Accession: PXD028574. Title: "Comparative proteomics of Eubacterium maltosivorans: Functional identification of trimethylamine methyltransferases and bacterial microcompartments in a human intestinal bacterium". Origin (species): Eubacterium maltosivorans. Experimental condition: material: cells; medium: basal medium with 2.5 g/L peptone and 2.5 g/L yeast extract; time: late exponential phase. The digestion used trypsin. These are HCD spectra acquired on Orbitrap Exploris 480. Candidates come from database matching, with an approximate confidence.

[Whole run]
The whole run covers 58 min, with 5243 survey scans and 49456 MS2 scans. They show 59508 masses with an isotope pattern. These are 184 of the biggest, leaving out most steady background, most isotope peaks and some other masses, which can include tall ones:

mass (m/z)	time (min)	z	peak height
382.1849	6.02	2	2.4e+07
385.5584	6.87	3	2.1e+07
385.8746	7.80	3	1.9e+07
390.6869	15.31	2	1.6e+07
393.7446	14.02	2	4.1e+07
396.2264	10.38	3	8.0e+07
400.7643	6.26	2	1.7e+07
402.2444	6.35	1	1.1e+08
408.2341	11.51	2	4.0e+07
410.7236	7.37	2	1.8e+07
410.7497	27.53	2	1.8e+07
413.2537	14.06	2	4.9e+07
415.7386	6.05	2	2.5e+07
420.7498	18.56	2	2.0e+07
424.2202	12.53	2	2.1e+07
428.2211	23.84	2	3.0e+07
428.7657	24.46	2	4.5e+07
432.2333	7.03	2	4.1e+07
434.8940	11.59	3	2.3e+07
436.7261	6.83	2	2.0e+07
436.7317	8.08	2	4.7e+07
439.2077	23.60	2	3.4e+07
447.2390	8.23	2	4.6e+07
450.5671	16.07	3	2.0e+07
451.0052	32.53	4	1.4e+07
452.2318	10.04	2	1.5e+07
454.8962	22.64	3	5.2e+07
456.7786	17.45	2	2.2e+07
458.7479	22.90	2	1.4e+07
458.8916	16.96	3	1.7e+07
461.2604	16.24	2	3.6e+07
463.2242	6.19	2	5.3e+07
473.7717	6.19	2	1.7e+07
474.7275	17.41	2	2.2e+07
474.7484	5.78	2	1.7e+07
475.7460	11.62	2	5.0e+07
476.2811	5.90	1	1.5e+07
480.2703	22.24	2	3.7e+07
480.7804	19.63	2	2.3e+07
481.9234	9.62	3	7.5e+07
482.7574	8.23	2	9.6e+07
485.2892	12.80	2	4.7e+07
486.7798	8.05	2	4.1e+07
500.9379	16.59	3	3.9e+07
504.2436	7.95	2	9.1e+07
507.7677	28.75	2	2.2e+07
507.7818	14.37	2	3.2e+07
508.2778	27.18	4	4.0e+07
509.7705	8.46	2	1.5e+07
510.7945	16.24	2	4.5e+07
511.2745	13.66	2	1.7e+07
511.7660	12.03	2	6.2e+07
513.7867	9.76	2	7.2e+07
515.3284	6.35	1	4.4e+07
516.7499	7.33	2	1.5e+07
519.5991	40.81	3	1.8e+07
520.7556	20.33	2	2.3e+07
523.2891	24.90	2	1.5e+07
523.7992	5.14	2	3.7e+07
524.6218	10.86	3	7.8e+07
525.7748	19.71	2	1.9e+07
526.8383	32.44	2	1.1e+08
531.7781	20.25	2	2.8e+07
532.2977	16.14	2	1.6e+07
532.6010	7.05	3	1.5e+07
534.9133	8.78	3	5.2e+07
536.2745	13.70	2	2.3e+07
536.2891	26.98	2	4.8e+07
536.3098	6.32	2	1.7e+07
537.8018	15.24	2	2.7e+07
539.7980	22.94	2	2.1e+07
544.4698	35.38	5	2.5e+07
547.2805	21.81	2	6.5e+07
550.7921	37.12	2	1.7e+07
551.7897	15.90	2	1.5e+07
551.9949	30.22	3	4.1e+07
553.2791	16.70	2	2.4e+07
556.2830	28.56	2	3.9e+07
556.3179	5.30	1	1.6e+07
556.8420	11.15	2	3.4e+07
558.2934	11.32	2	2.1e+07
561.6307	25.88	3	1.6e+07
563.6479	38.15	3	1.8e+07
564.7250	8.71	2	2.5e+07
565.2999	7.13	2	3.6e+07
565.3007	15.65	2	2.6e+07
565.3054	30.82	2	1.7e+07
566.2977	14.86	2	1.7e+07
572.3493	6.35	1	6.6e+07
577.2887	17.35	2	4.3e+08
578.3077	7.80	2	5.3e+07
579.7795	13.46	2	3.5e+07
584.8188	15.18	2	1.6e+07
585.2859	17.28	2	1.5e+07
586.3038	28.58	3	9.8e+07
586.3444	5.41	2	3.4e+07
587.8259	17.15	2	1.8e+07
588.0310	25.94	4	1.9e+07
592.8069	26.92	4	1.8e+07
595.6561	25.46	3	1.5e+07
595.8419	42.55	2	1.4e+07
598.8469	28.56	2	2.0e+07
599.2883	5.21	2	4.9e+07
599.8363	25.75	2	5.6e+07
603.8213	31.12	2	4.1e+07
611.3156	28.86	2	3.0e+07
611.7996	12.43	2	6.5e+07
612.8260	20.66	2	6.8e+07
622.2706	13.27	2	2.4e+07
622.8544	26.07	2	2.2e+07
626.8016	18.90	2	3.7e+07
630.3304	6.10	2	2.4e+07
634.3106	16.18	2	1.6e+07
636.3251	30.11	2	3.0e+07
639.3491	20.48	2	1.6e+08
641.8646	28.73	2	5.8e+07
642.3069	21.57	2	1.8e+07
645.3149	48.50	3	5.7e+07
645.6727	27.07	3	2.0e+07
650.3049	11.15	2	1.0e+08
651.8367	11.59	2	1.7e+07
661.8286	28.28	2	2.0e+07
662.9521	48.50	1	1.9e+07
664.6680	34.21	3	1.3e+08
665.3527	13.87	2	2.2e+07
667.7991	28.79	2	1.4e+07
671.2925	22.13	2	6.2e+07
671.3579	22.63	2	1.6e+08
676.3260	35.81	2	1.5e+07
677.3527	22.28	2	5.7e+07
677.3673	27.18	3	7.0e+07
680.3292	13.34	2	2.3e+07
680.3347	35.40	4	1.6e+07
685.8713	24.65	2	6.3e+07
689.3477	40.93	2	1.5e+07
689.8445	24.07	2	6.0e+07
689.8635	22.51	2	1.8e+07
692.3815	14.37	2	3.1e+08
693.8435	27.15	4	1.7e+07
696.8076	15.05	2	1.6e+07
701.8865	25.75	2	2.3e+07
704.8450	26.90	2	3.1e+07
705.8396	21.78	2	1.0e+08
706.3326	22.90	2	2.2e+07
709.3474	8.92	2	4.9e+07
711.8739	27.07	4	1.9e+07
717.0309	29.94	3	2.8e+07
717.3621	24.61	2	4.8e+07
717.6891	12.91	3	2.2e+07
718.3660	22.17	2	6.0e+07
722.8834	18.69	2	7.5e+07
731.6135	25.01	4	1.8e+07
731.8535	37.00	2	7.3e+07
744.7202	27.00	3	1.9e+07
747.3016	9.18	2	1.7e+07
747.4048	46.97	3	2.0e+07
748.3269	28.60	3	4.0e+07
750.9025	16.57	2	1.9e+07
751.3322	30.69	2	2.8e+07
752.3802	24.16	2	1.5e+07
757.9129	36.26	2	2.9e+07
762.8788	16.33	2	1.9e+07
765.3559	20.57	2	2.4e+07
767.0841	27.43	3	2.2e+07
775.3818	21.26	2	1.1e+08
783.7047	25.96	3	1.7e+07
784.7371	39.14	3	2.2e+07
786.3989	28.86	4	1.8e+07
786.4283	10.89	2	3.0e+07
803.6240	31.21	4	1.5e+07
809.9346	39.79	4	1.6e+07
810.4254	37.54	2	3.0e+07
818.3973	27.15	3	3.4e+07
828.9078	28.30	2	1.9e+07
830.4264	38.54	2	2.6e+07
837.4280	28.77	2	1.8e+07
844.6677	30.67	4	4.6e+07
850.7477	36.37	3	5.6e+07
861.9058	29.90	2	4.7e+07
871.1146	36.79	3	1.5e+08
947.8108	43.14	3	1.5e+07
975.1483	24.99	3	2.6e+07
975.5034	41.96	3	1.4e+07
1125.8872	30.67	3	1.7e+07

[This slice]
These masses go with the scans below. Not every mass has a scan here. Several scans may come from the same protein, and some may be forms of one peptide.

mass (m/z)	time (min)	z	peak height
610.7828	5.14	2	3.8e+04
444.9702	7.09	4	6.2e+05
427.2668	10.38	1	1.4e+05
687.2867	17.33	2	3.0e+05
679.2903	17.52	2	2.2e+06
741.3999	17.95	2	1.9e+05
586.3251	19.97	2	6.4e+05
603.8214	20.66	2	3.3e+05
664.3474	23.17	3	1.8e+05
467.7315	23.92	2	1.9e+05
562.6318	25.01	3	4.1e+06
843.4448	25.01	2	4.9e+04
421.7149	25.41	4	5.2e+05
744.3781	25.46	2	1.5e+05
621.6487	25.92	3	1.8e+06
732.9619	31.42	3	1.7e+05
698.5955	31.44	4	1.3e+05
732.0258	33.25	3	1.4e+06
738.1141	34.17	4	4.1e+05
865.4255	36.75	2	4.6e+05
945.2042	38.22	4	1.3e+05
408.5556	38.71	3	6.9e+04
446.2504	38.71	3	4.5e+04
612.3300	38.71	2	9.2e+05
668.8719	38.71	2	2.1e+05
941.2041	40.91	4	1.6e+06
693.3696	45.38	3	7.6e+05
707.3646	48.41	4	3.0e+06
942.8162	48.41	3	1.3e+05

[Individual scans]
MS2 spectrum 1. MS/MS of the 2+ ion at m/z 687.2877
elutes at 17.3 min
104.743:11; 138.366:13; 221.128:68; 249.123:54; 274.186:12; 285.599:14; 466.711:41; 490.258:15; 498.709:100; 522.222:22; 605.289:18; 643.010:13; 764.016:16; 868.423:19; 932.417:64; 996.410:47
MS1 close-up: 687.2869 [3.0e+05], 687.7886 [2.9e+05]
Sequence: TFEPM[+15.9949]M[+15.9949]DSEVR
Probability correct: 0.99
Fragment assignments:
y2 +VR	274.186
y4 +SE	490.258
y5 +D	605.289
y8 +PM[+15.9949]M[+15.9949]	996.410
y8(2+)	498.709
b2 +TF	249.123
y8-CH4SO	932.417
y8-CH4SO(2+)	466.711
a2	221.128

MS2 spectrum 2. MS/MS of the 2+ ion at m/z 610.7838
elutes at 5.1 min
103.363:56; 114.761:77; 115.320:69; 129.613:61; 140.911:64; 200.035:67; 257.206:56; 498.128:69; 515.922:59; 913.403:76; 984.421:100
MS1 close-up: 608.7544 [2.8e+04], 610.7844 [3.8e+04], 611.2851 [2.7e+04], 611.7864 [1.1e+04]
Sequence: VHATDYSNASR
Probability correct: 0.60
Fragment assignments:
y8	913.403
y9 +A	984.421

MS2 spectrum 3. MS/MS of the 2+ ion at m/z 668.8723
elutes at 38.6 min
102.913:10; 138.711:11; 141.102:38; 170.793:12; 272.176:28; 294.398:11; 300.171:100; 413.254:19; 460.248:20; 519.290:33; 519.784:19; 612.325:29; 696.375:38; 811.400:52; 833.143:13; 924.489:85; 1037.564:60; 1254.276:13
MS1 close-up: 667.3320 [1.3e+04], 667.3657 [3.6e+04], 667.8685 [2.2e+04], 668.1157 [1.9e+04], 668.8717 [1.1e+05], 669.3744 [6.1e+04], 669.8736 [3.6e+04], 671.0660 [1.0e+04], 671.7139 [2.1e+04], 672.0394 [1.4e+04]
Sequence: LWILDHVEGVR
Probability correct: 0.99
Fragment assignments:
y4	460.248
y6 +HV	696.375
y7 +D	811.400
y8 +L	924.489
y9 +I	1037.564
y9(2+)	519.290
y10(2+) +W	612.325
b2 +LW	300.171
b3 +I	413.254
a2	272.176

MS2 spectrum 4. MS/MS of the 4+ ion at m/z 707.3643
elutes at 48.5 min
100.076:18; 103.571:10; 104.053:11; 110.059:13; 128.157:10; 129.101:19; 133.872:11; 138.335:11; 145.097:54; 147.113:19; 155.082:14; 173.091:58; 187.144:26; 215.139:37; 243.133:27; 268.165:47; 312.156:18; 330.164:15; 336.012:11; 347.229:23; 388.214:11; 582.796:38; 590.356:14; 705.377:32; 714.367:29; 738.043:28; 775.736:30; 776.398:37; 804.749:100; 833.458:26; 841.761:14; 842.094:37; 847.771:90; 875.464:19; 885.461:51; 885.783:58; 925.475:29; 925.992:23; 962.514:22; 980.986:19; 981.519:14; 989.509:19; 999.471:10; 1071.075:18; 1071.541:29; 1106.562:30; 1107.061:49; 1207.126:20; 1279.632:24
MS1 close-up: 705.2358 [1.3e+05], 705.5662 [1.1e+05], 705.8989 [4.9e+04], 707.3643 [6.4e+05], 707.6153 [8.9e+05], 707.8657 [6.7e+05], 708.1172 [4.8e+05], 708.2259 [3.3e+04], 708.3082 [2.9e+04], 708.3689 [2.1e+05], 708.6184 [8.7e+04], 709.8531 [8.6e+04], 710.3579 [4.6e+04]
Sequence: ATLESLAYQTKDILDAMEKDSGVSLK
Probability correct: 0.99
Fragment assignments:
y1 +K	147.113
y3 +SL	347.229
y6 +SGV	590.356
y7 +D	705.377
y8 +K	833.458
y9 +E	962.514
y11(2+) +AM	582.796
y12 +D	1279.632
y17(2+)	925.475
y18(2+) +Q	989.509
y19(3+) +Y	714.367
y20(2+) +A	1106.562
y20(3+)	738.043
y21(3+) +L	775.736
y22(3+) +S	804.749
y23(3+) +E	847.771
y24(3+) +L	885.461
b2 +AT	173.091
y1-H2O	129.101
y4-NH3(2+)	215.139
y18-NH3(2+)	980.986
b2-H2O	155.082
b3-H2O	268.165
a2	145.097
int. LE	243.133
int. LES-H2O	312.156
int. LES	330.164
immonium M	104.053
y20(2+) iso1	1107.061

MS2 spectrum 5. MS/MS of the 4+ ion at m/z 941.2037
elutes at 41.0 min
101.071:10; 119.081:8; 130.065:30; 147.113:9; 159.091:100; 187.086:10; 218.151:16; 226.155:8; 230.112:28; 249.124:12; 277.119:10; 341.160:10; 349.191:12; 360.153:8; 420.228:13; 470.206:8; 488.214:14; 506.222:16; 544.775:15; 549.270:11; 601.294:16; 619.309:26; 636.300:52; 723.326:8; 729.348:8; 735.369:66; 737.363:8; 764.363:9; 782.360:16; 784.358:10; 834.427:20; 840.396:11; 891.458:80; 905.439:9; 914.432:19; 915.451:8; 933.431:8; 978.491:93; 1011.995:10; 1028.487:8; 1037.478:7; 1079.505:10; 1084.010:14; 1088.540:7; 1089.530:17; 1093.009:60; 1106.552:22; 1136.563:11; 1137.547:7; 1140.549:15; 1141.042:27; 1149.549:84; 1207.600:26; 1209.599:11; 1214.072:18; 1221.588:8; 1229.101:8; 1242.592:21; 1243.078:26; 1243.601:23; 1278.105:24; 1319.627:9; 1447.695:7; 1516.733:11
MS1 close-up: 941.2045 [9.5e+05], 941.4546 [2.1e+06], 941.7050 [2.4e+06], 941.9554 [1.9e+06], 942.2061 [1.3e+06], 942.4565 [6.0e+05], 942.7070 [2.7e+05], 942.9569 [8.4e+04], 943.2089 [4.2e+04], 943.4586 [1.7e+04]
Sequence: EFTQIYPKPGWVEHDPMEIWATQSGVVSEAMAK
Probability correct: 0.99
Fragment assignments:
y1 +K	147.113
y2 +A	218.151
y3 +M	349.191
y4 +A	420.228
y5 +E	549.270
y6 +S	636.300
y7 +V	735.369
y9 +GV	891.458
y10 +S	978.491
y11 +Q	1106.552
y12 +T	1207.600
b2 +EF	277.119
b4 +TQ	506.222
b5 +I	619.309
b15(2+)	914.432
b17(2+) +PM	1028.487
b18(2+) +E	1093.009
b19(2+) +I	1149.549
b20(2+) +W	1242.592
b21(2+) +A	1278.105
y11-H2O	1088.540
y11-NH3	1089.530
y11-H2O(2+)	544.775
y14-NH3	1447.695
b3-H2O	360.153
b4-H2O	488.214
b5-H2O	601.294
b6-H2O	764.363
b15-H2O(2+)	905.439
b18-H2O(2+)	1084.010
b19-H2O(2+)	1140.549
b19-NH3(2+)	1141.042
b22-H2O(2+)	1319.627
a2	249.124
int. PK	226.155
int. TQ	230.112
int. PGW	341.160
immonium Q	101.071
immonium W	159.091

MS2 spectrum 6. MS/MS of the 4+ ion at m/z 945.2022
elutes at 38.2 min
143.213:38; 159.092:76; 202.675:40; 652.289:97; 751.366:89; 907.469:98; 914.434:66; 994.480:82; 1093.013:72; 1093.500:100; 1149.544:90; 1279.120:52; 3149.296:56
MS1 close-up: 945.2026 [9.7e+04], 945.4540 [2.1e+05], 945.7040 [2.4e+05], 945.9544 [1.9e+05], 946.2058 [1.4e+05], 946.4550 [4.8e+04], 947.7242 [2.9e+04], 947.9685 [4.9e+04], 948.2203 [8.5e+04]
Against scan 5, the neutral mass is about 15.99 Da heavier. Shared peaks include scan 5's b15(2+), b18(2+) and b19(2+). Moved by the same mass: scan 5's y6 to 652.289, y7 to 751.366, y9 to 907.469, y10 to 994.480.
Sequence: EFTQIYPKPGWVEHDPMEIWATQSGVVSEAM[+15.9949]AK
Probability correct: 0.60
Fragment assignments:
y6	652.289
y7 +V	751.366
y9 +GV	907.469
y10 +S	994.480
b15(2+)	914.434
b18(2+) +PME	1093.013
b19(2+) +I	1149.544
y20-NH3(2+)	1093.500
immonium W	159.092

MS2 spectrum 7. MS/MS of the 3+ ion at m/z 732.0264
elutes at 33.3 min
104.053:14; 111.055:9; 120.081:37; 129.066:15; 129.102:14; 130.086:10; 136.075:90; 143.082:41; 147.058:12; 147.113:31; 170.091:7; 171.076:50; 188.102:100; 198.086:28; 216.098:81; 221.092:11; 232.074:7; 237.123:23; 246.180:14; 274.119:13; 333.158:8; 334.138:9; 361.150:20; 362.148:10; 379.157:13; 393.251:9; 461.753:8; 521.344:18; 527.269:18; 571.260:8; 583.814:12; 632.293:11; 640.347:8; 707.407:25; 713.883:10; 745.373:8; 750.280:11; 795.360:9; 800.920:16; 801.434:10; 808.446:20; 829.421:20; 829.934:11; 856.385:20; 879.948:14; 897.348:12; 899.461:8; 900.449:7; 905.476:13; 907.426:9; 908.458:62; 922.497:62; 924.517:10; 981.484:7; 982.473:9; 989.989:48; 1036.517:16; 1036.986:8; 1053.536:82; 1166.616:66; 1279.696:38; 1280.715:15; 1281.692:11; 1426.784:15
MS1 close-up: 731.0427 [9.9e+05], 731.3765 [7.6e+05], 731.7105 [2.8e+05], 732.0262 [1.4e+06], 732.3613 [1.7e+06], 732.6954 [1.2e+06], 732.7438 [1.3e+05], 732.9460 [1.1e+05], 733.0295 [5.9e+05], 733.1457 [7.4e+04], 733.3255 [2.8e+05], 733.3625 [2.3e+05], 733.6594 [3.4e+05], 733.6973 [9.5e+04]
Sequence: NTYGTGC[+71.0371]FLLMNTGEKFVK
Probability correct: 0.90
Fragment assignments:
y1 +K	147.113
y2 +V	246.180
y3 +F	393.251
y4 +K	521.344
y6 +GE	707.407
y7 +T	808.446
y8 +N	922.497
y8(2+)	461.753
y9 +M	1053.536
y9(2+)	527.269
y10 +L	1166.616
y10(2+)	583.814
y11 +L	1279.696
y11(2+)	640.347
y12 +F	1426.784
y12(2+)	713.883
y13(2+) +C[+71.0371]	800.920
y14(2+) +G	829.421
y15(2+) +T	879.948
y16(2+) +G	908.458
y17(2+) +Y	989.989
b2 +NT	216.098
b3 +Y	379.157
y1-H2O	129.102
y1-NH3	130.086
y8-NH3	905.476
y9-NH3	1036.517
y16-H2O(2+)	899.461
y17-NH3(2+)	981.484
b2-H2O	198.086
b3-H2O	361.150
b7-H2O	750.280
b8-H2O	897.348
a2	188.102
int. YG	221.092
int. GC[+71.0371]	232.074
immonium M	104.053
immonium F	120.081
immonium Y	136.075

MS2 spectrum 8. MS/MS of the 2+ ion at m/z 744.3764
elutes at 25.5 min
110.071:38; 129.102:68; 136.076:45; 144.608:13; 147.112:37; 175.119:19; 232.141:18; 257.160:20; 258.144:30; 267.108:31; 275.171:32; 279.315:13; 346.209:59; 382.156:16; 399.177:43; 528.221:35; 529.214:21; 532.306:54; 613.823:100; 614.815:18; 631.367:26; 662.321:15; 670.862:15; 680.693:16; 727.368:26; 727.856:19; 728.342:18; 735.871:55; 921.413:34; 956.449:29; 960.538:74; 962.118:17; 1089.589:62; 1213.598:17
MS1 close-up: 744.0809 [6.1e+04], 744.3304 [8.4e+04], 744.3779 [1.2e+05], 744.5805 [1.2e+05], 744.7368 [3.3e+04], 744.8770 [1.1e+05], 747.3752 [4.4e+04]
Sequence: FNHESEIVSVAQK
Probability correct: 0.99
Fragment assignments:
y1 +K	147.112
y2 +Q	275.171
y3 +A	346.209
y5 +SV	532.306
y9	960.538
y10 +E	1089.589
y11(2+) +H	613.823
b3 +FNH	399.177
b4 +E	528.221
b8	956.449
b11 +SVA	1213.598
y1-H2O	129.102
y2-H2O	257.160
y2-NH3	258.144
b12-H2O(2+)	662.321
p-NH3(2+)	735.871
int. HE	267.108
immonium H	110.071

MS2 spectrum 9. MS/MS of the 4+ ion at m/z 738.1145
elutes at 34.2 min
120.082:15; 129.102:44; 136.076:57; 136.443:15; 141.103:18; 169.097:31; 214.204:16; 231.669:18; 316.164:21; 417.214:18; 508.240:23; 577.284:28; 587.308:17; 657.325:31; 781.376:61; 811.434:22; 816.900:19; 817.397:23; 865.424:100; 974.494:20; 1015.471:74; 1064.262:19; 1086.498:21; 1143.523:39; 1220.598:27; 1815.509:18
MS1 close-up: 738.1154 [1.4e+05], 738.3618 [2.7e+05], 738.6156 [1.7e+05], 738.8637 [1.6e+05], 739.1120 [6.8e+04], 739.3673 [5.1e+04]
Sequence: KVPDTNGVYM[+15.9949]VPAFTGLGAPHWDAYAR
Probability correct: 0.90
Fragment assignments:
y6	781.376
y8 +PH	1015.471
y8(2+)	508.240
y9 +A	1086.498
y10 +G	1143.523
y12(2+) +GL	657.325
y15(2+) +AFT	816.900
y16(2+) +P	865.424
y16(3+)	577.284
b8	811.434
b9 +Y	974.494
b11 +M[+15.9949]V	1220.598
int. PA-CO	141.103
int. PA	169.097
int. PAF	316.164
int. PAFT	417.214
immonium F	120.082
immonium Y	136.076
y15(2+) iso1	817.397

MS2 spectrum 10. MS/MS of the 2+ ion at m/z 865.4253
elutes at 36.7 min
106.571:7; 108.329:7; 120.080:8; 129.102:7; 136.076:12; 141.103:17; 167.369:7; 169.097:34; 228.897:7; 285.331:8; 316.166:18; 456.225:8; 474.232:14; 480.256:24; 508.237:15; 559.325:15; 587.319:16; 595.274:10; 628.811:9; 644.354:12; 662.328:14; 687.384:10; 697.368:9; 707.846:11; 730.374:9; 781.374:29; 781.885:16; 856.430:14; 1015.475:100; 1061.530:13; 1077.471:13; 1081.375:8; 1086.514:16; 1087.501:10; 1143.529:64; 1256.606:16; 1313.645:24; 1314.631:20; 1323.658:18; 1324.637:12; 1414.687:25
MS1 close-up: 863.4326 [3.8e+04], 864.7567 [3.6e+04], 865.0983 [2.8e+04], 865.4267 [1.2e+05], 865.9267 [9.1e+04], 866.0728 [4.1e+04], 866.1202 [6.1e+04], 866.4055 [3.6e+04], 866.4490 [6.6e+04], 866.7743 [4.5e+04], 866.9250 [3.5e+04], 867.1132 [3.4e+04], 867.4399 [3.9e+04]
Against scan 9, this peptide measures about 1219.59 Da lighter. The peaks in common include that scan's y6, y8, y8(2+), y9 and y10.
Sequence: PAFTGLGAPHWDAYAR
Probability correct: 0.99
Fragment assignments:
y4	480.256
y5 +D	595.274
y6 +W	781.374
y8 +PH	1015.475
y8(2+)	508.237
y9 +A	1086.514
y10 +G	1143.529
y11 +L	1256.606
y11(2+)	628.811
y12 +G	1313.645
y13 +T	1414.687
y13(2+)	707.846
b2 +PA	169.097
b3 +F	316.166
b5 +TG	474.232
b6 +L	587.319
b5-H2O	456.225
b8-H2O	697.368
a2	141.103
a6	559.325
p-H2O(2+)	856.430
immonium F	120.080
immonium Y	136.076

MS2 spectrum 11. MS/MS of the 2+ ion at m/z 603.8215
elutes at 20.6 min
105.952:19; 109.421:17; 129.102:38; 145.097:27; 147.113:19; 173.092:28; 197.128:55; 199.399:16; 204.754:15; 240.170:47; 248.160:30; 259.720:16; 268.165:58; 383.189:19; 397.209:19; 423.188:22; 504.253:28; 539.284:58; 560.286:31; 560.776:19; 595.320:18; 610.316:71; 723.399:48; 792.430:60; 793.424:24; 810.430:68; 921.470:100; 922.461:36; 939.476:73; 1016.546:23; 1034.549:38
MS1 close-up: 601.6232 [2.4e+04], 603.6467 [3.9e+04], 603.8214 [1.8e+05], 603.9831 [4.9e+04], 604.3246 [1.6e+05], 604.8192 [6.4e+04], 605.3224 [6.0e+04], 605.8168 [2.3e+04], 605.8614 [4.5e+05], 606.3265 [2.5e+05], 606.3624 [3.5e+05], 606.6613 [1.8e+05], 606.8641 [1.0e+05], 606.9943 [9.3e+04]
Sequence: ATLE[-18.0106]SLAYQTK
Probability correct: 0.70
Not ruled out: ATLES[-18.0106]LAYQTK (prob. 0.10)
Fragment assignments under the best match:
y1 +K	147.113
y2 +T	248.160
y4 +YQ	539.284
y5 +A	610.316
y6 +L	723.399
y7 +S	810.430
y8 +E[-18.0106]	921.470
y9 +L	1034.549
b2 +AT	173.092
b4 +LE[-18.0106]	397.209
y1-H2O	129.102
y7-H2O	792.430
y7-NH3	793.424
y9-H2O	1016.546
b3-H2O	268.165
a2	145.097
p-NH3(2+)	595.320
int. E[-18.0106]SLA	383.189

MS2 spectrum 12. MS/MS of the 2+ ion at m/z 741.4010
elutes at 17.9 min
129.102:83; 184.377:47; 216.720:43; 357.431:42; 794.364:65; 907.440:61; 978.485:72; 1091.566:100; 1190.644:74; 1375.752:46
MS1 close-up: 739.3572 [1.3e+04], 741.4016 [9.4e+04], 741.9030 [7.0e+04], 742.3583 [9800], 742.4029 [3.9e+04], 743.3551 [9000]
Sequence: KYVLALDAGTTSSR
Probability correct: 0.90
Fragment assignments:
y8	794.364
y9 +L	907.440
y10 +A	978.485
y11 +L	1091.566
y12 +V	1190.644

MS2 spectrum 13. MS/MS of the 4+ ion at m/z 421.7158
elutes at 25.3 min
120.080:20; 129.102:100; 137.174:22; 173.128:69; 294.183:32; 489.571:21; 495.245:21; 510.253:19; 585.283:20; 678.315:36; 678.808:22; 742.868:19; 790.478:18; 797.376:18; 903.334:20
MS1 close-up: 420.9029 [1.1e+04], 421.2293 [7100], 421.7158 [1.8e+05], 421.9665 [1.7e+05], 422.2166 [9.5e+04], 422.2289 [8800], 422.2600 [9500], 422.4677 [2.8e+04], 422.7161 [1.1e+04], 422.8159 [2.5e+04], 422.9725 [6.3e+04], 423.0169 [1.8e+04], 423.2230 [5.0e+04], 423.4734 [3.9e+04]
Sequence: SLKWDEKLC[+71.0371]SEFK
Probability correct: 0.70
Fragment assignments:
y2 +FK	294.183
y4 +SE	510.253
y6 +LC[+71.0371]	797.376
y9(2+) +DEK	585.283
y10(2+) +W	678.315
y11(3+) +K	495.245
y1-H2O	129.102
a2	173.128
immonium F	120.080

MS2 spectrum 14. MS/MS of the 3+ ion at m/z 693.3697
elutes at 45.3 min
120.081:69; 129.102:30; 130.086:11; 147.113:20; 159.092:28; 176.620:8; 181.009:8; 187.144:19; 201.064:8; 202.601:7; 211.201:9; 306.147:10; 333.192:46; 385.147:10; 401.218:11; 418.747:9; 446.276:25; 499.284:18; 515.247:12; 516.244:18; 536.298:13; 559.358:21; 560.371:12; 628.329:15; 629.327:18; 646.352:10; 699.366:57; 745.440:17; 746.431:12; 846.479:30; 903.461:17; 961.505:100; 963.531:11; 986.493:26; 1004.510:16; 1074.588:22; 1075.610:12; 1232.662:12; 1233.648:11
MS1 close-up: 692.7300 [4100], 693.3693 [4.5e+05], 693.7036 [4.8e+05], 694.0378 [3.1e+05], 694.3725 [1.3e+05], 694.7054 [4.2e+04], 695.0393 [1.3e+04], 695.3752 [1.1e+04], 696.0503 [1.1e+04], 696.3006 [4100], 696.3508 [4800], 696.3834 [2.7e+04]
Sequence: AEKGELAFGTIDTWLLWK
Probability correct: 0.99
Fragment assignments:
y1 +K	147.113
y2 +W	333.192
y3 +L	446.276
y4 +L	559.358
y5 +W	745.440
y6 +T	846.479
y7 +D	961.505
y8 +I	1074.588
y10 +GT	1232.662
b5	515.247
b6 +L	628.329
b7 +A	699.366
b9 +FG	903.461
b10 +T	1004.510
y1-H2O	129.102
y1-NH3	130.086
b10-H2O	986.493
int. FGT	306.147
int. TWL	401.218
int. IDTW	516.244
immonium F	120.081
immonium W	159.092

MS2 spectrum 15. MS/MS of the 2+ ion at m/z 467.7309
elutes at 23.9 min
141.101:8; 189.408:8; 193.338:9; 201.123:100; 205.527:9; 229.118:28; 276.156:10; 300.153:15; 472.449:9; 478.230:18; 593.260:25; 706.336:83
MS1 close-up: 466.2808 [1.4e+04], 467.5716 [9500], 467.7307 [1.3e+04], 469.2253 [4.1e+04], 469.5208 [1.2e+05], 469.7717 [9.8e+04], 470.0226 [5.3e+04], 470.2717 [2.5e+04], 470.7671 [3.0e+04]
Sequence: DILDAMEK
Probability correct: 0.99
Fragment assignments:
y2 +EK	276.156
y4 +AM	478.230
y5 +D	593.260
y6 +L	706.336
b2 +DI	229.118
a2	201.123
int. LDA	300.153

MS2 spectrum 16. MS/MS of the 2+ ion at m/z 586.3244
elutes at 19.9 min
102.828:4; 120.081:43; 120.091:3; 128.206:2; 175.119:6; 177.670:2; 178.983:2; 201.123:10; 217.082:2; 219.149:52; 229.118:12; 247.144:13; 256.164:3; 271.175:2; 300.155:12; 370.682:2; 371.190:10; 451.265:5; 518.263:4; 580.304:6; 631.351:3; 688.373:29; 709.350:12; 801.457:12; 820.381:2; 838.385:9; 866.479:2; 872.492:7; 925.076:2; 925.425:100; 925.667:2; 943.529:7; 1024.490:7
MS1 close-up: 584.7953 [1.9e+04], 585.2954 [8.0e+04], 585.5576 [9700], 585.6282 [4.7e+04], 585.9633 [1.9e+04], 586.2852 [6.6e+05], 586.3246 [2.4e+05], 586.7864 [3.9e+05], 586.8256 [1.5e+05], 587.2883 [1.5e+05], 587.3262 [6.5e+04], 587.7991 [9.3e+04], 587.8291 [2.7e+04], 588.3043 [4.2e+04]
Sequence: DIAAIGITNQR
Probability correct: 0.99
Fragment assignments:
y1 +R	175.119
y4 +TNQ	518.263
y5 +I	631.351
y6 +G	688.373
y7 +I	801.457
y8 +A	872.492
y9 +A	943.529
b2 +DI	229.118
b3 +A	300.155
b4 +A	371.190
a2	201.123
int. IAA	256.164
Probable second peptide in the scan: FVSEEEYLR/2 at m/z 586.28, with b2 247.144, y3 451.265, y4 580.304, y5 709.350, y7 925.425, y8 1024.490

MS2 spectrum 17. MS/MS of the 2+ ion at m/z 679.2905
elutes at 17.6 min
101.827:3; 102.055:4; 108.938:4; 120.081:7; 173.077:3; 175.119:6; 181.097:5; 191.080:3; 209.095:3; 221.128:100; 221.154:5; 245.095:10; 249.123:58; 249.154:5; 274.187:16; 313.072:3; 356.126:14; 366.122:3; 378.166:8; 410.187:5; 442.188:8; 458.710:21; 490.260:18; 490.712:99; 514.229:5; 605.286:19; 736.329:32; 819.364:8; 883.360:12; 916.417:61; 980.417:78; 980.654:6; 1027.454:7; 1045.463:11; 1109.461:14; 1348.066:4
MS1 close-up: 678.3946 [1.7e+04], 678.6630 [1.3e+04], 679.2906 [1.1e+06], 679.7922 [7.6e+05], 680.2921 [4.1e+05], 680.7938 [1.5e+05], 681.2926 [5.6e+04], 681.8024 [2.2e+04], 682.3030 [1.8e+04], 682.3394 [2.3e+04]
Against scan 1, the neutral mass is about 15.99 Da lighter. Recurring here: scan 1's b2, y2, y4 and y5. Shifted by that mass, divided by the ion's charge: scan 1's y8 to 980.417, y8(2+) to 490.712.
Sequence: TFEPM[+15.9949]MDSEVR
Probability correct: 0.98
Fragment assignments:
y1 +R	175.119
y2 +V	274.187
y4 +SE	490.260
y5 +D	605.286
y6 +M	736.329
y7 +M[+15.9949]	883.360
y7(2+)	442.188
y8 +P	980.417
y8(2+)	490.712
y9 +E	1109.461
b2 +TF	249.123
b3 +E	378.166
y7-CH4SO	819.364
y7-CH4SO(2+)	410.187
y8-CH4SO	916.417
y8-CH4SO(2+)	458.710
y9-CH4SO	1045.463
a2	221.128
int. PM[+15.9949]	245.095
immonium E	102.055
immonium F	120.081

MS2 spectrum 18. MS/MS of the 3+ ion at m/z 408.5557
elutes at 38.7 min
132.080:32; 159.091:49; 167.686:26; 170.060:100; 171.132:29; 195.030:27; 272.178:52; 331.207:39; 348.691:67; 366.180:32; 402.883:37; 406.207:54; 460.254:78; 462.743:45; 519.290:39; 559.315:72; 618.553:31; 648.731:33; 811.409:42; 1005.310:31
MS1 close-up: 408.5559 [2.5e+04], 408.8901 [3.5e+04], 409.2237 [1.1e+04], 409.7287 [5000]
Against scan 3, this peptide measures about 113.08 Da lighter. The two peak together, so the shorter may have broken off the longer in the ion source. The peaks in common include scan 3's y4, y7 and y9(2+).
Sequence: WILDHVEGVR
Probability correct: 0.99
Fragment assignments:
y3 +GVR	331.207
y4 +E	460.254
y5 +V	559.315
y6(2+) +H	348.691
y7 +D	811.409
y7(2+)	406.207
y8(2+) +L	462.743
y9(2+) +I	519.290
a2	272.178
p-NH3(3+)	402.883
immonium W	159.091

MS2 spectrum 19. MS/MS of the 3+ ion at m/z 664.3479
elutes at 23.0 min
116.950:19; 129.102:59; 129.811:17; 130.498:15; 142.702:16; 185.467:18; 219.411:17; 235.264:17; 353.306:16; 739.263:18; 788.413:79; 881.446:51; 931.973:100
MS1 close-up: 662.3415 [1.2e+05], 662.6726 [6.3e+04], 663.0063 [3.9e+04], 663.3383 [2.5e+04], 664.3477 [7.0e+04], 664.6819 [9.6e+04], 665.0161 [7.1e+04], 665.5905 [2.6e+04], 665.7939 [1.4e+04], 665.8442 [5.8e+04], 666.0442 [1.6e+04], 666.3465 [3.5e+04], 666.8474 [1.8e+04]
Sequence: KTGEPVYNAIVWQC[+71.0371]RR
Probability correct: 0.30
Fragment assignments:
y12(2+)	788.413
y14(2+) +GE	881.446
y15(2+) +T	931.973

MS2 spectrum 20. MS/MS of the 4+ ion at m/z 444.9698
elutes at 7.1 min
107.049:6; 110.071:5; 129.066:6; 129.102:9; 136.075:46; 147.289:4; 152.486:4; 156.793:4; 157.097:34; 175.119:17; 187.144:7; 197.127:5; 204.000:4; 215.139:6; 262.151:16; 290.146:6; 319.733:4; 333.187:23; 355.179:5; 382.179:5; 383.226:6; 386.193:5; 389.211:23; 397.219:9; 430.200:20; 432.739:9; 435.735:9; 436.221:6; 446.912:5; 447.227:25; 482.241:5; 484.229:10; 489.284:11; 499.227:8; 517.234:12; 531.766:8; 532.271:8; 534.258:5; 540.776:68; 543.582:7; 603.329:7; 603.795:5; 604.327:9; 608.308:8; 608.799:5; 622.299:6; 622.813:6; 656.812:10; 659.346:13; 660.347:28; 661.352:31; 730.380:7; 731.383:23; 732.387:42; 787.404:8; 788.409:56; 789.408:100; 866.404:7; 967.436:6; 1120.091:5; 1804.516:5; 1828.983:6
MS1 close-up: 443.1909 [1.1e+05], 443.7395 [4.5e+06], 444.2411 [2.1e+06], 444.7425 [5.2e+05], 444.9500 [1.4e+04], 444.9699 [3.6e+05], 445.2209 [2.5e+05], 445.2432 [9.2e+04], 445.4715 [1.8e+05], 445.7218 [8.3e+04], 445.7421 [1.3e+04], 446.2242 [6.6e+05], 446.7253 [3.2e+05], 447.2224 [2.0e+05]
Sequence: LTEGRVHATDYSNASR
Probability correct: 0.99
Fragment assignments:
y1 +R	175.119
y2 +S	262.151
y3 +A	333.187
y4 +N	447.227
y5 +S	534.258
b2 +LT	215.139
b7(2+)	397.219
b8(2+) +A	432.739
b10(2+) +TD	540.776
b11(2+) +Y	622.299
b13(3+) +SN	482.241
y4-NH3	430.200
y5-NH3	517.234
b2-H2O	197.127
b10-H2O(2+)	531.766
b10-NH3(2+)	532.271
b12-H2O(2+)	656.812
a2	187.144
immonium H	110.071
immonium Y	136.075
Probable second peptide in the scan: VGAGNVVDR/2 at m/z 443.74, with b2 157.097, y2 290.146, y3 389.211, y6 659.346, y7 730.380, y8 787.404

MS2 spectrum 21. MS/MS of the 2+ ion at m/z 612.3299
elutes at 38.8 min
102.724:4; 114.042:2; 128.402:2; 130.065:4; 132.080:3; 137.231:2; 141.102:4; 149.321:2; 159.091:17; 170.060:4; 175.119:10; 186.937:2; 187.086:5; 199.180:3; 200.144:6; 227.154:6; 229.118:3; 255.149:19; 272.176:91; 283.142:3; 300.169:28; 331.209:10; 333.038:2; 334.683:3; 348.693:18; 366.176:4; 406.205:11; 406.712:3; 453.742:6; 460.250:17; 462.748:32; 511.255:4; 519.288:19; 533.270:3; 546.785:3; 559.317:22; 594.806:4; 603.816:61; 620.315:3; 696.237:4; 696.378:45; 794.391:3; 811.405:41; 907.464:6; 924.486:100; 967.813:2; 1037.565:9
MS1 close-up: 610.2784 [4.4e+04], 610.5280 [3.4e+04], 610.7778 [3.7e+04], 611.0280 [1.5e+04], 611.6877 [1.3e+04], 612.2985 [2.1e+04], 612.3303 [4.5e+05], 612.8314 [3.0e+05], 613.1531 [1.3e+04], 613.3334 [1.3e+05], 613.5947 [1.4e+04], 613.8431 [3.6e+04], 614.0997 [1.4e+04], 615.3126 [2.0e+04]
The same neutral mass as scan 18, in a different charge state and at about the same time. The peaks in common include that scan's y3, y4, y5, y6(2+), y7, y7(2+), y8(2+) and y9(2+).
Sequence: WILDHVEGVR
Probability correct: 0.99
Fragment assignments:
y1 +R	175.119
y3 +GV	331.209
y4 +E	460.250
y5 +V	559.317
y6 +H	696.378
y6(2+)	348.693
y7 +D	811.405
y7(2+)	406.205
y8 +L	924.486
y8(2+)	462.748
y9 +I	1037.565
y9(2+)	519.288
b2 +WI	300.169
y8-NH3	907.464
y8-H2O(2+)	453.742
a2	272.176
p-NH3(2+)	603.816
int. LD	229.118
int. LDH	366.176
immonium W	159.091

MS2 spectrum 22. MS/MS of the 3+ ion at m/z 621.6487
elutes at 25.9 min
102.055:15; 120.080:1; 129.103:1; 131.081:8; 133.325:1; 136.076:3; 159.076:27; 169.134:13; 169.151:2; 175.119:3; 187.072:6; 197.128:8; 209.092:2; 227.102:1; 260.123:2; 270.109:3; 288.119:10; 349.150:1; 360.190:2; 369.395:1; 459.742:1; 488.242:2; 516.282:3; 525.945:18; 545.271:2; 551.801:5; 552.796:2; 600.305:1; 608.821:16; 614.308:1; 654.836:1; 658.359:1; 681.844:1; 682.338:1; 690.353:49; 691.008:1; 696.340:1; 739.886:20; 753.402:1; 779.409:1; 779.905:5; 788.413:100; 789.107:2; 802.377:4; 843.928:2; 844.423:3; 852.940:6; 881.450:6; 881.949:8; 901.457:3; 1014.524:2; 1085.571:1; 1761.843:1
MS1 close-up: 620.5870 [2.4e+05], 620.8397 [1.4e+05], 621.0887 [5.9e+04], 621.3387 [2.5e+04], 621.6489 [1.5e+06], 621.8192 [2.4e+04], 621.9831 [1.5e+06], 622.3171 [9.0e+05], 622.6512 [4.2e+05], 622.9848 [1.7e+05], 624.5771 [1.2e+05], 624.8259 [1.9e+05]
Sequence: TGEPVYNAIVWQC[+71.0371]RR
Probability correct: 0.70
Fragment assignments:
y1 +R	175.119
y6(2+)	459.742
y7(2+) +I	516.282
y8(2+) +A	551.801
y9(2+) +N	608.821
y10(2+) +Y	690.353
y11(2+) +V	739.886
y12(2+) +P	788.413
y12(3+)	525.945
y13(2+) +E	852.940
y14(2+) +G	881.450
b2 +TG	159.076
b3 +E	288.119
y3-NH3	488.242
y5-NH3	802.377
y7-NH3	1014.524
y8-NH3	1085.571
y9-NH3(2+)	600.305
y10-NH3(2+)	681.844
y12-NH3(2+)	779.905
y13-H2O(2+)	843.928
y13-NH3(2+)	844.423
b3-H2O	270.109
a2	131.081
a3	260.123
int. PV-CO	169.134
int. GE	187.072
int. PV	197.128
int. EP-H2O	209.092
int. EP	227.102
int. YNA	349.150
int. PVY	360.190
int. PVYNA	545.271
int. PVYNAI	658.359
immonium E	102.055
immonium Y	136.076
y14(2+) iso1	881.949

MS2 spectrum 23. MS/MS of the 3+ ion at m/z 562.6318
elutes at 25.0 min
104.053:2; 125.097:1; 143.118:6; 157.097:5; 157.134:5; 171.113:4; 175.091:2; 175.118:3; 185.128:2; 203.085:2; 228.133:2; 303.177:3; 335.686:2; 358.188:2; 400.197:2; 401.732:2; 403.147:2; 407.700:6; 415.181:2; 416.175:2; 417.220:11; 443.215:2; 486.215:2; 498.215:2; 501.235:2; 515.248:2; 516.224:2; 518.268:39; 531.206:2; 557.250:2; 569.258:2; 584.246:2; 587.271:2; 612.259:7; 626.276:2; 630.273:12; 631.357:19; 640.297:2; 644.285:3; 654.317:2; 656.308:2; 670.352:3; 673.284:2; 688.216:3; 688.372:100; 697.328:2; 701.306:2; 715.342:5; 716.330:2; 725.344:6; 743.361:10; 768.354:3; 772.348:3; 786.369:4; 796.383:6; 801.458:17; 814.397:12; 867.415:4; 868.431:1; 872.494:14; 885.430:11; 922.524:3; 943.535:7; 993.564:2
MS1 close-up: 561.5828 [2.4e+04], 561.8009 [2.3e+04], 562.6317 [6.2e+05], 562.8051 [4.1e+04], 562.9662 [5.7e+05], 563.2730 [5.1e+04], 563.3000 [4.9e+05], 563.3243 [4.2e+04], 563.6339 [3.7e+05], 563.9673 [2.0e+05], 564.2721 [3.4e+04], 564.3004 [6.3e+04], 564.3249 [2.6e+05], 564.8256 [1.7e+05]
Against scan 16, the neutral mass is about 514.24 Da heavier. The peaks in common include scan 16's y1, y4, y5, y6, y7, y8 and y9. Shifted by that mass: scan 16's b2 to 743.361 (b8 here), b3 to 814.397 (b9 here), b4 to 885.430 (b10 here).
Sequence: VGATADDIAAIGITNQR
Probability correct: 0.99
Fragment assignments:
y1 +R	175.118
y2 +Q	303.177
y3 +N	417.220
y4 +T	518.268
y5 +I	631.357
y6 +G	688.372
y7 +I	801.458
y8 +A	872.494
y9 +A	943.535
b2 +VG	157.097
b3 +A	228.133
b6 +TAD	515.248
b7 +D	630.273
b8 +I	743.361
b9 +A	814.397
b10 +A	885.430
y3-NH3	400.197
y4-NH3	501.235
y6-H2O(2+)	335.686
b7-H2O	612.259
b8-H2O	725.344
b9-H2O	796.383
b10-H2O	867.415
int. IG-CO	143.118
int. IA-CO	157.134
int. IG	171.113
int. IA	185.128
int. TADD	403.147
int. ADDI	415.181

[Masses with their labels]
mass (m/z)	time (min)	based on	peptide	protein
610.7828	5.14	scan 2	VHATDYSNASR (uncertain)	glpK, if the peptide is right
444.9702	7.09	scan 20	LTEGRVHATDYSNASR	glpK
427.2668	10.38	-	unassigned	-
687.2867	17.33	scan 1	TFEPM[+15.9949]M[+15.9949]DSEVR	glpK
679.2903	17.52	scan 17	TFEPM[+15.9949]MDSEVR	glpK
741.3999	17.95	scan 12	KYVLALDAGTTSSR	glpK
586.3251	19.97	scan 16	DIAAIGITNQR	glpK
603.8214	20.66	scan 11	ATLE[-18.0106]SLAYQTK (uncertain)	glpK, if the peptide is right
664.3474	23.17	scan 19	KTGEPVYNAIVWQC[+71.0371]RR (only a guess)	glpK, if the peptide is right
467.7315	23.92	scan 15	DILDAMEK	glpK
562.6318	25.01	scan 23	VGATADDIAAIGITNQR	glpK
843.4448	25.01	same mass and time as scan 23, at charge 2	VGATADDIAAIGITNQR	glpK
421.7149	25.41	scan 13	SLKWDEKLC[+71.0371]SEFK (uncertain)	glpK, if the peptide is right
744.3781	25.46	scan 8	FNHESEIVSVAQK	glpK
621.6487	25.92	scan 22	TGEPVYNAIVWQC[+71.0371]RR (uncertain)	glpK, if the peptide is right
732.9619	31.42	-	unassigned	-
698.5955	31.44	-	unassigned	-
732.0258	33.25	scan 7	NTYGTGC[+71.0371]FLLMNTGEKFVK	glpK
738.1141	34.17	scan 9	KVPDTNGVYM[+15.9949]VPAFTGLGAPHWDAYAR	glpK
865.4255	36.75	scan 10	PAFTGLGAPHWDAYAR	glpK
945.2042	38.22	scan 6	EFTQIYPKPGWVEHDPMEIWATQSGVVSEAM[+15.9949]AK (uncertain)	glpK, if the peptide is right
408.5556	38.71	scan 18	WILDHVEGVR	glpK
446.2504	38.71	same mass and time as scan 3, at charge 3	LWILDHVEGVR	glpK
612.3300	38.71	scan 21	WILDHVEGVR	glpK
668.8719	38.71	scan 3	LWILDHVEGVR	glpK
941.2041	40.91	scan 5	EFTQIYPKPGWVEHDPMEIWATQSGVVSEAMAK	glpK
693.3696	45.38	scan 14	AEKGELAFGTIDTWLLWK	glpK
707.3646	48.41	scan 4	ATLESLAYQTKDILDAMEKDSGVSLK	glpK
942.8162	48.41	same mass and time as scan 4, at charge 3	ATLESLAYQTKDILDAMEKDSGVSLK	glpK

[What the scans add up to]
- Scans 1, 3, 4, 5, 7, 8, 9, 10, 12, 14, 15, 16, 17, 18, 20, 21 and 23: 15 peptides of Glycerol kinase (glpK, A0A4P9C9B7). These scans cover residues 4-17, 21-83, 143-153, 156-189, 261-279, 333-359, 377-402 and 467-477 of its 498 residues. Scans 2, 6, 11, 13, 19 and 22 may belong here too.